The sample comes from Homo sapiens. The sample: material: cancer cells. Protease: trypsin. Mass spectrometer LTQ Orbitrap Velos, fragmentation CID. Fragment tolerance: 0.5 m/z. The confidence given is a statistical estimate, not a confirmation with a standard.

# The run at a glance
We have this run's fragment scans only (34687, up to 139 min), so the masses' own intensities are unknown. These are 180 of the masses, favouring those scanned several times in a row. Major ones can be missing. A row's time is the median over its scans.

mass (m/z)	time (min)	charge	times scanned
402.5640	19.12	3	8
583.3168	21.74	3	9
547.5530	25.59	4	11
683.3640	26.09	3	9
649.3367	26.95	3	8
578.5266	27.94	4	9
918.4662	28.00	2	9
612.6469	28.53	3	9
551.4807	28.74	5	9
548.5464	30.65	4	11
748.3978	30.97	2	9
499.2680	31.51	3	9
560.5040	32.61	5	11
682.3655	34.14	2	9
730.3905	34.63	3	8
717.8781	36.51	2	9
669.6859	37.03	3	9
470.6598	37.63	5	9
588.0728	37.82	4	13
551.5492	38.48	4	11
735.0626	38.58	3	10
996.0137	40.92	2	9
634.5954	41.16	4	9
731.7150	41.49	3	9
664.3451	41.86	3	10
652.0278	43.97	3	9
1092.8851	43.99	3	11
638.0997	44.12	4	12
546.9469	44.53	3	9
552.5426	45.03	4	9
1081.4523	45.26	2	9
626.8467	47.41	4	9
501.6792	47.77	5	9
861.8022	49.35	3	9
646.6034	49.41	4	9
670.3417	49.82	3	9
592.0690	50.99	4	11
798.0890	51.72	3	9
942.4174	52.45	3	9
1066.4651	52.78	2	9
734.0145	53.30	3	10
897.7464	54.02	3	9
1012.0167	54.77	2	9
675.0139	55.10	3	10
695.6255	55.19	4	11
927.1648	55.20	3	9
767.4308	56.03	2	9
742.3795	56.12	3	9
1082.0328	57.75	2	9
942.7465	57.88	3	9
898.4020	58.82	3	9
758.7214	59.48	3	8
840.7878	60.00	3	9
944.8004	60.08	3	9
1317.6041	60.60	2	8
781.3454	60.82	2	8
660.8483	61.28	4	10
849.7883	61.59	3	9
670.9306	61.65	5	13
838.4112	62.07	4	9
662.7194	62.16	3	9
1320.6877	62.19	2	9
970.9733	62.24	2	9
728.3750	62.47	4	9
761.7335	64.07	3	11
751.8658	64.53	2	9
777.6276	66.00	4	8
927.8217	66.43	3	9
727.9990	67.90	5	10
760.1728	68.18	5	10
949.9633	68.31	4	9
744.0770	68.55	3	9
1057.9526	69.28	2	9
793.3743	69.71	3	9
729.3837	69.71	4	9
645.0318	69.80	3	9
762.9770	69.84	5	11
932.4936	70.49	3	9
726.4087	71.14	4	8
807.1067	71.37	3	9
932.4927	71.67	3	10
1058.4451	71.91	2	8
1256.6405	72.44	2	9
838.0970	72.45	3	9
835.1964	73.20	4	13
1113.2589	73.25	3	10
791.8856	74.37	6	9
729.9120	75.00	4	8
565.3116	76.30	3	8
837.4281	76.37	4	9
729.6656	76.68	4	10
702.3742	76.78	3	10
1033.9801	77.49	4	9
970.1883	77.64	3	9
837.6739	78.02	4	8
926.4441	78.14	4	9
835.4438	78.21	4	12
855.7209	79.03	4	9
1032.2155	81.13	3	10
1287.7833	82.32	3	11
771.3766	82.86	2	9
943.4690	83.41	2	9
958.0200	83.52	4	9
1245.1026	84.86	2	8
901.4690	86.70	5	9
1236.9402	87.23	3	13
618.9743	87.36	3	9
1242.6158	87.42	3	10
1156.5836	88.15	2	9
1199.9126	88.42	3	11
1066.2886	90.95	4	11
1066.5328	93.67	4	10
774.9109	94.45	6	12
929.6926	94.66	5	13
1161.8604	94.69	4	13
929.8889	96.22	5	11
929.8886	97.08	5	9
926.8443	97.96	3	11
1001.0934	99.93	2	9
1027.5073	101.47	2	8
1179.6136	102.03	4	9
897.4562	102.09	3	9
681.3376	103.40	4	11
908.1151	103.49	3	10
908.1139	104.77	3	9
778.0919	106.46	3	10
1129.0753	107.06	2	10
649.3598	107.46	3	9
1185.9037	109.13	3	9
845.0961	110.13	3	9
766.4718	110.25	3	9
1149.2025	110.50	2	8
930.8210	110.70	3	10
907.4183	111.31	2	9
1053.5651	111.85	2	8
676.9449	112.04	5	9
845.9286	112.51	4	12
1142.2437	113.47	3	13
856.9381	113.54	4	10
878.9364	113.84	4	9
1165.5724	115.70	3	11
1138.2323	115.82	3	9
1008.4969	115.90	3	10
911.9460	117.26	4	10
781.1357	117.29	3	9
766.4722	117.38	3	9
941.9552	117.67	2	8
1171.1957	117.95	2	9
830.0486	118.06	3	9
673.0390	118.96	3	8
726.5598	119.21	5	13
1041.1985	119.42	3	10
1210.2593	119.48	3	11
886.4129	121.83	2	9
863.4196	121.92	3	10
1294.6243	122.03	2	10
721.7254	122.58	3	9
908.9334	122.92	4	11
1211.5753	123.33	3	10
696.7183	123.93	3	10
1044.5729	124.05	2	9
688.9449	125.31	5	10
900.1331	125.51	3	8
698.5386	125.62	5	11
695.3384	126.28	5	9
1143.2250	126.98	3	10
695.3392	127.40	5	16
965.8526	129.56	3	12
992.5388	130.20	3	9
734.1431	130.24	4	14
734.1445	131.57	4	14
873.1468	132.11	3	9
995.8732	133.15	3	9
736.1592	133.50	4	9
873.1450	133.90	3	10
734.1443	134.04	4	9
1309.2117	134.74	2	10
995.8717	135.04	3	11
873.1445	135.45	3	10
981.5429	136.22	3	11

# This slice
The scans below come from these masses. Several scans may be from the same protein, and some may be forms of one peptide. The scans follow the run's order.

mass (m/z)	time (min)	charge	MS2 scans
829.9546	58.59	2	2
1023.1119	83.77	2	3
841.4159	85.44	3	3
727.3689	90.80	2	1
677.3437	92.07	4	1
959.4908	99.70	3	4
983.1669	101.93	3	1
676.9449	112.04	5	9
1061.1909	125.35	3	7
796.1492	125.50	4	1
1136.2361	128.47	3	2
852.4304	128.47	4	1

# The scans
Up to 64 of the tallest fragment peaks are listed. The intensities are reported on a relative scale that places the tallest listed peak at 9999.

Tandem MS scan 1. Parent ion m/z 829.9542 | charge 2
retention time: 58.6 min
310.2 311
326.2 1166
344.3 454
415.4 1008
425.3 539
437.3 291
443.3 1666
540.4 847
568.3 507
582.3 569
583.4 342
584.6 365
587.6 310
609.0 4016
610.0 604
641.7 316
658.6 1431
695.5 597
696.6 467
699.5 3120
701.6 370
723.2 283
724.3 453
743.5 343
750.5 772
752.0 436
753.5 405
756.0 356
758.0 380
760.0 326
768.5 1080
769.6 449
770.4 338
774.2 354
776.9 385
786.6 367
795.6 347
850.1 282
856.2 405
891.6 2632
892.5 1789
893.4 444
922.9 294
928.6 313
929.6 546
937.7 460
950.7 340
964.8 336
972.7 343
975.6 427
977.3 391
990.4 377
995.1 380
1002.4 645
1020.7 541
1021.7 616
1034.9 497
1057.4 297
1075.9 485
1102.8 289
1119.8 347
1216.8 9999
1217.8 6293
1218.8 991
Peak assignments:
* 582.3 = y5+
* 695.5 = y6+ +L
* 891.6 = y8+ +PV
* 1020.7 = y9+ +E
* 1119.8 = y10+ +V
* 1216.8 = y11+ +P
* 609.0 = y11++
* 658.6 = y12++ +V
* 344.3 = b3+ +LTE
* 443.3 = b4+ +V
* 540.4 = b5+ +P
* 768.5 = b7+ +VE
* 326.2 = b3-H2O+
* 425.3 = b4-H2O+
* 750.5 = b7-H2O+
* 415.4 = a4+
* 769.6 = b7+ M+1
* 892.5 = y8+ M+1
* 1217.8 = y11+ M+1
Leading candidate: LTEVPVEPVLTVHPE 0.99

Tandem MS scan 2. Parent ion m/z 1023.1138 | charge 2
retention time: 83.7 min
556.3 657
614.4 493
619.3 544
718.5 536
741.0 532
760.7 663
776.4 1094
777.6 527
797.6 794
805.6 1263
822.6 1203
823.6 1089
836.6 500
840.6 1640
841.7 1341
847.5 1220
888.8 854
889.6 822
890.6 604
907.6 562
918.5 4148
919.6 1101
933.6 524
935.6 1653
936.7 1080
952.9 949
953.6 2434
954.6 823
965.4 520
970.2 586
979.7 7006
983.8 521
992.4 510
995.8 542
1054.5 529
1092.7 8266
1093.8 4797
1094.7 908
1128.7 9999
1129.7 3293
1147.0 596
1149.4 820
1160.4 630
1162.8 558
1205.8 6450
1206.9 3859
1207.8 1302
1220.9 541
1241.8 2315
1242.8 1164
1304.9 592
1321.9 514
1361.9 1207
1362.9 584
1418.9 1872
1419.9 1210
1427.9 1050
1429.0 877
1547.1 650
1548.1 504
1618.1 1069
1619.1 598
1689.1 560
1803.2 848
Peak assignments:
* 995.8 = y9+
* 1092.7 = y10+ +P
* 1205.8 = y11+ +L
* 1304.9 = y12+ +V
* 1361.9 = y13+ +G
* 1418.9 = y14+ +G
* 1618.1 = y16+ +AQ
* 840.6 = b10+
* 953.6 = b11+ +L
* 1689.1 = b18+
* 907.6 = y18-H2O++
* 822.6 = b10-H2O+
* 935.6 = b11-H2O+
* 936.7 = b11-H2O+ M+1
* 954.6 = b11+ M+1
* 1093.8 = y10+ M+1
* 1206.9 = y11+ M+1
* 1362.9 = y13+ M+1
* 1419.9 = y14+ M+1
* 1619.1 = y16+ M+1
Leading candidate: GGVTIAQGGVLPNIQAVLLPK 0.90

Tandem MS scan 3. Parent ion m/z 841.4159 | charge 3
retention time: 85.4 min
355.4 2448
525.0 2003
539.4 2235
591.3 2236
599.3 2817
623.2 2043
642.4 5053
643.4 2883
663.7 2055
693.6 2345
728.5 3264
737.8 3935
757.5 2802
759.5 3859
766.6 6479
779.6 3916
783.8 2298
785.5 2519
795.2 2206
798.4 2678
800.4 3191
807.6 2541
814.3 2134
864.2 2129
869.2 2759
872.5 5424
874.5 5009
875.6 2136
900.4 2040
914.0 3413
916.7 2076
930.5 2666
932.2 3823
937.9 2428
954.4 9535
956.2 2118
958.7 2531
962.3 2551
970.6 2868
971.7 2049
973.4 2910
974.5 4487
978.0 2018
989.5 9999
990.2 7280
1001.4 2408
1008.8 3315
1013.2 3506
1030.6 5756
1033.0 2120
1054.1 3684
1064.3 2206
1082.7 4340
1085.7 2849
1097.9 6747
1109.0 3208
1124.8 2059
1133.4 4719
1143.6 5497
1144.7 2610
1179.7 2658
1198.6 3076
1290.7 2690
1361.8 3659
Peak assignments:
* 355.4 = y3+ +HAK
* 539.4 = y5+ +AI
* 642.4 = y6+ +C
* 970.6 = y9+ +TNL
* 1085.7 = y10+ +D
* 1361.8 = y12+ +FE
* 766.6 = y14++ +GL
* 872.5 = y16++ +LV
* 954.4 = y17++ +Y
* 989.5 = y18++ +A
* 1054.1 = y19++ +E
* 1097.9 = y20++ +S
* 1133.4 = y21++ +A
* 779.6 = b7+
* 874.5 = b8-H2O+
* 932.2 = b17-H2O++
* 1179.7 = b22-H2O++
* 875.6 = b8-H2O+ M+1
* 971.7 = y9+ M+1
Leading candidate: QEASEAYLVGLFEDTNLCAIHAK 0.90

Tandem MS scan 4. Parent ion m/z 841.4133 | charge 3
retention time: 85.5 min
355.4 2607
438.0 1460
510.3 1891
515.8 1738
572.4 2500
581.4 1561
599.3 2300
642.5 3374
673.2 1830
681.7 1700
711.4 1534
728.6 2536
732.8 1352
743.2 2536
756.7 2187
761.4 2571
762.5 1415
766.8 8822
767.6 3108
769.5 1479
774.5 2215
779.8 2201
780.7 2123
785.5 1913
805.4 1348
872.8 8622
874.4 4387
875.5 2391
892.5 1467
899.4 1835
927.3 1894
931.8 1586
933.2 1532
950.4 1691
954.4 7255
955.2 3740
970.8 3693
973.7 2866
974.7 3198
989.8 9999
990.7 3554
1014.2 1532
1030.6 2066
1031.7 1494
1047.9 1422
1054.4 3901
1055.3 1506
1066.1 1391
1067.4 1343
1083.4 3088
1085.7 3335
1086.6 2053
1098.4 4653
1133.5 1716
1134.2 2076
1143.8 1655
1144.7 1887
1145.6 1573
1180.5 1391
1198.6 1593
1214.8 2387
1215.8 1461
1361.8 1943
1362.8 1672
Same precursor as scan 3 and at about the same time. Recurring here: scan 3's y10+, y12+, y14++, y16++, y17++, y18++, y19++ and y21++.
Peak assignments:
* 355.4 = y3+ +HAK
* 642.5 = y6+ +CAI
* 970.8 = y9+ +TNL
* 1085.7 = y10+ +D
* 1214.8 = y11+ +E
* 1361.8 = y12+ +F
* 681.7 = y12++
* 766.8 = y14++ +GL
* 872.8 = y16++ +LV
* 954.4 = y17++ +Y
* 989.8 = y18++ +A
* 1054.4 = y19++ +E
* 1133.5 = y21++ +AS
* 892.5 = b8+
* 581.4 = b11++ +VGL
* 761.4 = b7-H2O+
* 973.7 = b9-H2O+
* 974.7 = b9-NH3+
* 1030.6 = b10-H2O+
* 572.4 = b11-H2O++
* 1086.6 = y10+ M+1
* 1215.8 = y11+ M+1
* 1362.8 = y12+ M+1
Leading candidate: QEASEAYLVGLFEDTNLCAIHAK 0.90

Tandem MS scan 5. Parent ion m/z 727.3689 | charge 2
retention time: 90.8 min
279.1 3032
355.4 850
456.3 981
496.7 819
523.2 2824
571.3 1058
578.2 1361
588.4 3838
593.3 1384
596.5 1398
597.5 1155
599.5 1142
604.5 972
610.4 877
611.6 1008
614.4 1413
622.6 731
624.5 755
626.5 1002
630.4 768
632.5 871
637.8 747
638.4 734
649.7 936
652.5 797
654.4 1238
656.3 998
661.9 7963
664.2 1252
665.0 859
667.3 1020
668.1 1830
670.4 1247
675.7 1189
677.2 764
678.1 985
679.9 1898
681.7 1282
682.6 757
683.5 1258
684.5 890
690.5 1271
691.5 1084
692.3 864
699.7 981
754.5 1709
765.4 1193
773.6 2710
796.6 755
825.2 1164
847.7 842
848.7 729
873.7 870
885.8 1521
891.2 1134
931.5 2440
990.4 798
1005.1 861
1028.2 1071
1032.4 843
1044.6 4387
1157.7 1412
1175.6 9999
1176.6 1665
Peak assignments:
* 279.1 = y2+ +FL
* 523.2 = y4+ +LM
* 652.5 = y5+ +E
* 796.6 = y7+ +SG
* 355.4 = b4+
* 456.3 = b5+ +T
* 571.3 = b6+ +D
* 931.5 = b10+
* 1044.6 = b11+ +L
* 1175.6 = b12+ +M
* 1157.7 = b12-H2O+
* 630.4 = a7+
* 1176.6 = b12+ M+1
Leading candidate: IIGATDSSGELMFL 0.99

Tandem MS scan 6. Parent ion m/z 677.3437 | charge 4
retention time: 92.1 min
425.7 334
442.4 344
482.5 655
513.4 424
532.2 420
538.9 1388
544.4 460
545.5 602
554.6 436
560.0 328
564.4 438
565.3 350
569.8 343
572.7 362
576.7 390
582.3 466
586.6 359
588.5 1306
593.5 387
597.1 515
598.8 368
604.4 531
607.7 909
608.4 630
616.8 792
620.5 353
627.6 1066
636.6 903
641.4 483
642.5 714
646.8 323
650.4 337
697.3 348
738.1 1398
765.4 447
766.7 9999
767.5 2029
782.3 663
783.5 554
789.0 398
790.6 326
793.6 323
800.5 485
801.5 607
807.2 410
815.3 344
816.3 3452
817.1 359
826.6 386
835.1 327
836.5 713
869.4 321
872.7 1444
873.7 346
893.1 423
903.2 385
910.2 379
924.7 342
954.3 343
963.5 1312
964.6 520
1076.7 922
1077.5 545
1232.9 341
Relative to scan 3, the neutral mass is about 184.12 Da heavier. The peaks in common include scan 3's y6+, y14++ and y16++. Shifted by that mass: that scan's b7+ to 963.5 (b9+ here).
Peak assignments:
* 642.5 = y6+
* 766.7 = y14++
* 816.3 = y15++ +V
* 872.7 = y16++ +L
* 636.6 = y17+++ +Y
* 442.4 = b4+
* 513.4 = b5+ +A
* 800.5 = b8+ +SEA
* 963.5 = b9+ +Y
* 1076.7 = b10+ +L
* 588.5 = b11++ +V
* 538.9 = b10++ or y15-NH3+++
* 607.7 = y11++ or b12-H2O++
* 738.1 = y13++ or b14-H2O++
* 964.6 = b9+ M+1
* 1077.5 = b10+ M+1
Leading candidate: ALQEASEAYLVGLFEDTNLCAIHAK 0.90

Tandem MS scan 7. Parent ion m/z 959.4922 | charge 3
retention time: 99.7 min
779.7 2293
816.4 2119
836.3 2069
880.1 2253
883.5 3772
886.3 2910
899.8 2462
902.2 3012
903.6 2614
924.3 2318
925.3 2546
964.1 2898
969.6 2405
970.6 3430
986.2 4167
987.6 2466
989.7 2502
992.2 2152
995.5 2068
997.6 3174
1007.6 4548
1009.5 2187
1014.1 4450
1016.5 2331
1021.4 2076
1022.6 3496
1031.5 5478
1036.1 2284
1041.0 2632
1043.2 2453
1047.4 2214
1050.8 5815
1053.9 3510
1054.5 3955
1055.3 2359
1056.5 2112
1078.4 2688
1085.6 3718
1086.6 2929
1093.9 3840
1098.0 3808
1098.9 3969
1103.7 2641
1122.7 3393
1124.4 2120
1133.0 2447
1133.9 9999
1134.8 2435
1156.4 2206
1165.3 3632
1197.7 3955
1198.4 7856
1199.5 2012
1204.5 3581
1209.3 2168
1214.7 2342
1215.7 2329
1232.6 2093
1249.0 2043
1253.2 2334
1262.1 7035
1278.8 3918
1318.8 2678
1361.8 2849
Relative to scan 3, this peptide measures about 354.23 Da heavier. Shared peaks include scan 3's y10+, y12+, y18++ and y20++.
Peak assignments:
* 1085.6 = y10+
* 1214.7 = y11+ +E
* 1361.8 = y12+ +F
* 816.4 = y15++ +VGL
* 989.7 = y18++ +AYL
* 1098.0 = y20++ +SE
* 1197.7 = y22++ +EA
* 899.8 = b9+
* 970.6 = y9+ or b10+
* 1262.1 = y23++ or b24++
* 1086.6 = y10+ M+1
Leading candidate: IGALQEASEAYLVGLFEDTNLCAIHAK 0.90

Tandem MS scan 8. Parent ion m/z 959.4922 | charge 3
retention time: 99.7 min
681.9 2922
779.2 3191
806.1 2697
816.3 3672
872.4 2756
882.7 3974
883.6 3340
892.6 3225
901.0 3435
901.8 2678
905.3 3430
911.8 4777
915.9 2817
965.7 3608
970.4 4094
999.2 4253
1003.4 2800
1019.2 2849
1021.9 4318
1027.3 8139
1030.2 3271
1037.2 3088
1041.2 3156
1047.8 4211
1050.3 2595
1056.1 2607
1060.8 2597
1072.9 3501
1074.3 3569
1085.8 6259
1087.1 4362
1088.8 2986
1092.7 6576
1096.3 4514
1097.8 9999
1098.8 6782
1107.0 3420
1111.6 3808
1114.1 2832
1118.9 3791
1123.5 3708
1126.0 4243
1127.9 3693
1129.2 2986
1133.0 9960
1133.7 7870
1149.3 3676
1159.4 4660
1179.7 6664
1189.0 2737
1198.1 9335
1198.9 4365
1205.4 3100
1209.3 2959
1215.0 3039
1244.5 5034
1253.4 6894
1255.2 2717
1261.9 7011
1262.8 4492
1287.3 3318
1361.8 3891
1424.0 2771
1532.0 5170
The same precursor as scan 7 and at about the same time. The peaks in common include scan 7's y10+, y11+, y12+, y15++, y20++ and y22++.
Peak assignments:
* 1085.8 = y10+
* 1215.0 = y11+ +E
* 1361.8 = y12+ +F
* 1532.0 = y14+ +GL
* 816.3 = y15++ +V
* 872.4 = y16++ +L
* 1097.8 = y20++
* 1198.1 = y22++ +EA
* 1205.4 = b23++
* 1088.8 = y20-H2O++
* 970.4 = y9+ or b10+
* 1189.0 = y22-H2O++ or y22-NH3++
* 1261.9 = y23++ or b24++
Leading candidate: IGALQEASEAYLVGLFEDTNLCAIHAK 0.90

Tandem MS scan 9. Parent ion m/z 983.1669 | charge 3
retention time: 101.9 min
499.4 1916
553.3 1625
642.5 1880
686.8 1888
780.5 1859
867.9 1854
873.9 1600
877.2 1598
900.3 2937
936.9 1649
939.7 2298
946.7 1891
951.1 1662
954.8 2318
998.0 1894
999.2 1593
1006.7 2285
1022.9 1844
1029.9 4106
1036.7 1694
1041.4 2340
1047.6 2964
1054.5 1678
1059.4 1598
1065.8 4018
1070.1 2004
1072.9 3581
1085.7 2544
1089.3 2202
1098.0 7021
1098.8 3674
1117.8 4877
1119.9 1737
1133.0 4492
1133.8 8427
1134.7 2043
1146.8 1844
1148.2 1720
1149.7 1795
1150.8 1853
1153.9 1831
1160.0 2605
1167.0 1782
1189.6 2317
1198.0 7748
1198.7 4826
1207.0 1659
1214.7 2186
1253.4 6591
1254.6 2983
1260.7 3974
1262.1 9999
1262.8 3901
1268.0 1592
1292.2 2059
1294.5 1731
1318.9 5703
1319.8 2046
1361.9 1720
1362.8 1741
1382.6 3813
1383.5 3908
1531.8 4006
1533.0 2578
Relative to scan 7, the neutral mass is about 71.02 Da heavier. Recurring here: that scan's y10+, y11+, y12+, y20++ and y22++.
Peak assignments:
* 642.5 = y6+
* 1085.7 = y10+
* 1214.7 = y11+ +E
* 1361.9 = y12+ +F
* 1531.8 = y14+ +GL
* 1054.5 = y19++
* 1098.0 = y20++ +S
* 1133.0 = y21++ +A
* 1198.0 = y22++ +E
* 1262.1 = y23++ +Q
* 1382.6 = y26++ +GAL
* 867.9 = b17++
* 1153.9 = b22++
* 1362.8 = y12+ M+1
* 1533.0 = y14+ M+1
Leading candidate: AIGALQEASEAYLVGLFEDTNLCAIHAK 0.90

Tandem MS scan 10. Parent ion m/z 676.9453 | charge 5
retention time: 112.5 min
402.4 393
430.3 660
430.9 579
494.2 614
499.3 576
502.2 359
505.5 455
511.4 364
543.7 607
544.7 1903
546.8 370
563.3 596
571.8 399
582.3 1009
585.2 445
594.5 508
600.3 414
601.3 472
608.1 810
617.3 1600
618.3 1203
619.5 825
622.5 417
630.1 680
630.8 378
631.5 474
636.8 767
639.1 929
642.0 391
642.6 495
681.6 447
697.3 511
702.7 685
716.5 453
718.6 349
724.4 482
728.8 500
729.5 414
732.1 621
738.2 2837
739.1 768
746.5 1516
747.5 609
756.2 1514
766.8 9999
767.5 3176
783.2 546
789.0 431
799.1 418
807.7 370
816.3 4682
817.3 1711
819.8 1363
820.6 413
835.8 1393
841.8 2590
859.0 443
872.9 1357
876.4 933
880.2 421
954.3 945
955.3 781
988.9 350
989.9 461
Against scan 6, the neutral mass is about 674.34 Da heavier. Recurring here: that scan's y14++, y15++ and y16++.
Peak assignments:
* 608.1 = y11++
* 766.8 = y14++ +GLF
* 816.3 = y15++ +V
* 872.9 = y16++ +L
* 582.3 = y16+++
* 746.5 = b8+
* 819.8 = b16++
* 876.4 = b17++ +L
* 954.3 = y17++ or b19++
* 747.5 = b8+ M+1
Leading candidate: FQSAAIGALQEASEAYLVGLFEDTNLCAIHAK 0.90

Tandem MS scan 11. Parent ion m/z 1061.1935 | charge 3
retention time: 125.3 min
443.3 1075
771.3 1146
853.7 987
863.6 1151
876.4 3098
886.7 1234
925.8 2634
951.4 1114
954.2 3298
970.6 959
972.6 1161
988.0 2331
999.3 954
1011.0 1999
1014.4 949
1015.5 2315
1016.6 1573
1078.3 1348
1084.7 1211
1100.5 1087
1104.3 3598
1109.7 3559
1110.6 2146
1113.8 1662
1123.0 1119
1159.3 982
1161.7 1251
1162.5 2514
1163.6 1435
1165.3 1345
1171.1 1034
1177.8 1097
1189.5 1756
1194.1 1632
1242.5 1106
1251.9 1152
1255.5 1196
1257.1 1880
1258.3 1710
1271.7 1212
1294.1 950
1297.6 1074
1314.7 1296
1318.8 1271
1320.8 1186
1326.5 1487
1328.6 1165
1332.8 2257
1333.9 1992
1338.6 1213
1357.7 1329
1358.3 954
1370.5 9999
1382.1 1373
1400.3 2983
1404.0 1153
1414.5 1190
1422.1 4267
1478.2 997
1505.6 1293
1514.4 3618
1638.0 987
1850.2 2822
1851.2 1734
Peak assignments:
* 443.3 = y4+
* 771.3 = y7+ +TNL
* 886.7 = y8+ +D
* 1015.5 = y9+ +E
* 1332.8 = y12+ +GLF
* 1404.0 = b14+
* 1638.0 = b16+ +AY
* 876.4 = b17++ +L
* 1850.2 = b18+ +V
* 925.8 = b18++
* 954.2 = b19++ +G
* 1011.0 = b20++ +L
* 1257.1 = b24++
* 1370.5 = b26++ +NL
* 1422.1 = b27++ +C
* 970.6 = b10-NH3+
* 1162.5 = y10+ or y21++
* 1016.6 = y9+ M+1
* 1333.9 = y12+ M+1
* 1851.2 = b18+ M+1
Leading candidate: FQSAAIGALQEASEAYLVGLFEDTNLCAIH 0.90

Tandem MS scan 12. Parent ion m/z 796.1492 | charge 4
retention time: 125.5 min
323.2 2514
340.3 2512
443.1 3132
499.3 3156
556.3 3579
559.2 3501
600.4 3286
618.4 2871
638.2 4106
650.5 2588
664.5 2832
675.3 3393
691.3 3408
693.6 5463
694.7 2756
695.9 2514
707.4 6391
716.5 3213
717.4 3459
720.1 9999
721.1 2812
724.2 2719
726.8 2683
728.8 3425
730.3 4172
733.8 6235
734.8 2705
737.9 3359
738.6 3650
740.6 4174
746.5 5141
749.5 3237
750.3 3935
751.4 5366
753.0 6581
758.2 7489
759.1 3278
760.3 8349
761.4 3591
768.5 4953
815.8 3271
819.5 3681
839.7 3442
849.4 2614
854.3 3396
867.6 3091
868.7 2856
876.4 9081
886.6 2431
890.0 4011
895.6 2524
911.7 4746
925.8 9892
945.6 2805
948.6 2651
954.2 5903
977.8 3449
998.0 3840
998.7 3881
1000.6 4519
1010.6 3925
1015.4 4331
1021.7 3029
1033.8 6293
Same neutral mass as scan 11, at another charge and at about the same time. The peaks in common include scan 11's b18++, b20++, y4+, y8+ and y9+.
Peak assignments:
* 340.3 = y3+ +AIH
* 443.1 = y4+ +C
* 556.3 = y5+ +L
* 886.6 = y8+ +DTN
* 1015.4 = y9+ +E
* 854.3 = y15++
* 890.0 = y16++ +A
* 998.0 = y18++ +SE
* 1033.8 = y19++ +A
* 618.4 = b6+
* 675.3 = b7+ +G
* 746.5 = b8+ +A
* 737.9 = b15++
* 819.5 = b16++ +Y
* 925.8 = b18++ +LV
* 1010.6 = b20++ +GL
* 954.2 = b19++ or y17++
Leading candidate: FQSAAIGALQEASEAYLVGLFEDTNLCAIH 0.90

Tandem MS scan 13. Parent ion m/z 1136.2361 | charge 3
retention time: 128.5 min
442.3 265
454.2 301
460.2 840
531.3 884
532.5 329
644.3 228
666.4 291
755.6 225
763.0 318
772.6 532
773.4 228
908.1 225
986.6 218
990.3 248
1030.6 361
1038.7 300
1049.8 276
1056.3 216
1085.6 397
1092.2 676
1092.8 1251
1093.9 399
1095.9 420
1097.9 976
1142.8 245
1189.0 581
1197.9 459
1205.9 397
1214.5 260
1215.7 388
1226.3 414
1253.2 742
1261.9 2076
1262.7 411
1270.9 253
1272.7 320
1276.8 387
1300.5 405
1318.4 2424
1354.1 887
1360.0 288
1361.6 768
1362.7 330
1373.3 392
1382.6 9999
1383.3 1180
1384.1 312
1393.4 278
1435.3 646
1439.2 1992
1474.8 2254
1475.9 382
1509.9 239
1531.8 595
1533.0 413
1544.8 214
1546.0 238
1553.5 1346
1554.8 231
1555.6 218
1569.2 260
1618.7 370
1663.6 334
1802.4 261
Peak assignments:
* 1085.6 = y10+
* 1214.5 = y11+ +E
* 1361.6 = y12+ +F
* 1474.8 = y13+ +L
* 1531.8 = y14+ +G
* 1097.9 = y20++
* 1197.9 = y22++ +EA
* 1261.9 = y23++ +Q
* 1318.4 = y24++ +L
* 1354.1 = y25++ +A
* 1382.6 = y26++ +G
* 1439.2 = y27++ +I
* 1509.9 = y29++ +AA
* 1553.5 = y30++ +S
* 460.2 = b4+
* 531.3 = b5+ +A
* 644.3 = b6+ +I
* 772.6 = b8+ +GA
* 1142.8 = b11+ +LQE
* 1300.5 = b13+ +AS
* 1383.3 = b26++
* 442.3 = b4-H2O+
* 532.5 = b5+ M+1
* 773.4 = b8+ M+1
* 1362.7 = y12+ M+1
* 1475.9 = y13+ M+1
* 1533.0 = y14+ M+1
Leading candidate: [+26.0157]-FQSAAIGALQEASEAYLVGLFEDTNLCAIHAK 0.40

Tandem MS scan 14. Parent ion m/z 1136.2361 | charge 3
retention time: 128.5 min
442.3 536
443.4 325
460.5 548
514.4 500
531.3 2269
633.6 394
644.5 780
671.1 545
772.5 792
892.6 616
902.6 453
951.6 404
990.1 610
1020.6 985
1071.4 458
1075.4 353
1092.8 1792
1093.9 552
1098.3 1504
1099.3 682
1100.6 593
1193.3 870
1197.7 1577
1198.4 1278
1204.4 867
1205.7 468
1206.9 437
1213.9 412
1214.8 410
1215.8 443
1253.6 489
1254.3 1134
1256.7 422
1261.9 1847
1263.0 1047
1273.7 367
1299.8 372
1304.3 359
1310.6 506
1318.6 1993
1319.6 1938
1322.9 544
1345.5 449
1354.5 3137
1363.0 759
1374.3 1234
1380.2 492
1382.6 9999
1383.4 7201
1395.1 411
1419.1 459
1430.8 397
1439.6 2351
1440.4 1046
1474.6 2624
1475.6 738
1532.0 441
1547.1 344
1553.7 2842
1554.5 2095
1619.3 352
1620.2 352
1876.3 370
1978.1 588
Peak assignments:
* 1532.0 = y14+
* 1978.1 = y18+
* 1197.7 = y22++
* 1261.9 = y23++ +Q
* 1318.6 = y24++ +L
* 1382.6 = y26++ +GA
* 1553.7 = y30++
* 531.3 = b5+
* 644.5 = b6+ +I
* 772.5 = b8+ +GA
* 442.3 = b4-H2O+
* 514.4 = b5-NH3+
* 1374.3 = b26-H2O++
* 1474.6 = y28++ or y13+
Leading candidate: [+26.0157]-FQSAAIGALQEASEAYLVGLFEDTNLCAIHAK 0.40

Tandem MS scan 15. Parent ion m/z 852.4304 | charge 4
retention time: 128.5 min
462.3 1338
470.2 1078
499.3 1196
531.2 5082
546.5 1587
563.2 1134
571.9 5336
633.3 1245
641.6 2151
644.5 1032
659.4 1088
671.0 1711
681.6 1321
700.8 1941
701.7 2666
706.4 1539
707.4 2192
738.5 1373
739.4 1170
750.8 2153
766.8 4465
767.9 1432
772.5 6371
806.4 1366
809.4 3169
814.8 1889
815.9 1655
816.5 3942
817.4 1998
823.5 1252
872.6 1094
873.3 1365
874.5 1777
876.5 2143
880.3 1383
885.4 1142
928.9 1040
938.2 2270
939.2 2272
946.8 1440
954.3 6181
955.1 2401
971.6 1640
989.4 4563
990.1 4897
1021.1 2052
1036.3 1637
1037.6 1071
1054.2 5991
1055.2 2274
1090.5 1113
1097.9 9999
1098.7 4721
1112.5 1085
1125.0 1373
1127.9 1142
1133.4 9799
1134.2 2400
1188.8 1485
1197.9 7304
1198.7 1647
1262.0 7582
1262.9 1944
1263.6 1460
Peak assignments:
* 681.6 = y12++
* 872.6 = y16++
* 954.3 = y17++ +Y
* 989.4 = y18++ +A
* 1054.2 = y19++ +E
* 1097.9 = y20++ +S
* 1133.4 = y21++ +A
* 1197.9 = y22++ +E
* 1262.0 = y23++ +Q
* 531.2 = b5+
* 644.5 = b6+ +I
* 772.5 = b8+ +GA
* 885.4 = b9+ +L
Leading candidate: [+26.0157]-FQSAAIGALQEASEAYLVGLFEDTNLCAIHAK 0.35

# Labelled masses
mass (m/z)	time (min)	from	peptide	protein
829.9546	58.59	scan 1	LTEVPVEPVLTVHPE	PNN
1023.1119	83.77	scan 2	GGVTIAQGGVLPNIQAVLLPK	H2AC21 (or a close relative)
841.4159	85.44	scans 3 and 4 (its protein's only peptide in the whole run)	QEASEAYLVGLFEDTNLCAIHAK	H3-3A (or a close relative) (rests on one peptide)
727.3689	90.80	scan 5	IIGATDSSGELMFL	CBX3 (or a close relative)
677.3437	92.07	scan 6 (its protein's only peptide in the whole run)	ALQEASEAYLVGLFEDTNLCAIHAK	H3-3A (or a close relative) (rests on one peptide)
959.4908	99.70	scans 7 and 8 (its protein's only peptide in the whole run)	IGALQEASEAYLVGLFEDTNLCAIHAK	H3-3A (rests on one peptide)
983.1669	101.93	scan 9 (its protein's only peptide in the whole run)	AIGALQEASEAYLVGLFEDTNLCAIHAK	H3-3A (rests on one peptide)
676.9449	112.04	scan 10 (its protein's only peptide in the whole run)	FQSAAIGALQEASEAYLVGLFEDTNLCAIHAK	H3-3A (rests on one peptide)
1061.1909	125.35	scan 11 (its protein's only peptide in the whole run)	FQSAAIGALQEASEAYLVGLFEDTNLCAIH	H3-3A (rests on one peptide)
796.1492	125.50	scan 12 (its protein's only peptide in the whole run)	FQSAAIGALQEASEAYLVGLFEDTNLCAIH	H3-3A (rests on one peptide)
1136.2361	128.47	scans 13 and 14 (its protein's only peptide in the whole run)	[+26.0157]-FQSAAIGALQEASEAYLVGLFEDTNLCAIHAK (only a guess)	H3-3A, if the peptide is right (rests on one peptide)
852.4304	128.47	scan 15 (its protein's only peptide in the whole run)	[+26.0157]-FQSAAIGALQEASEAYLVGLFEDTNLCAIHAK (only a guess)	H3-3A, if the peptide is right (rests on one peptide)

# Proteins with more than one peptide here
- Scans 3, 4, 6, 7, 8, 9, 10, 11 and 12: 6 peptides of Histone H3.3 (H3-3A, P84243). These scans cover residues 85-116 of its 136 residues. 2 of the peptides could also come from a close relative. Scans 13, 14 and 15 may belong here too.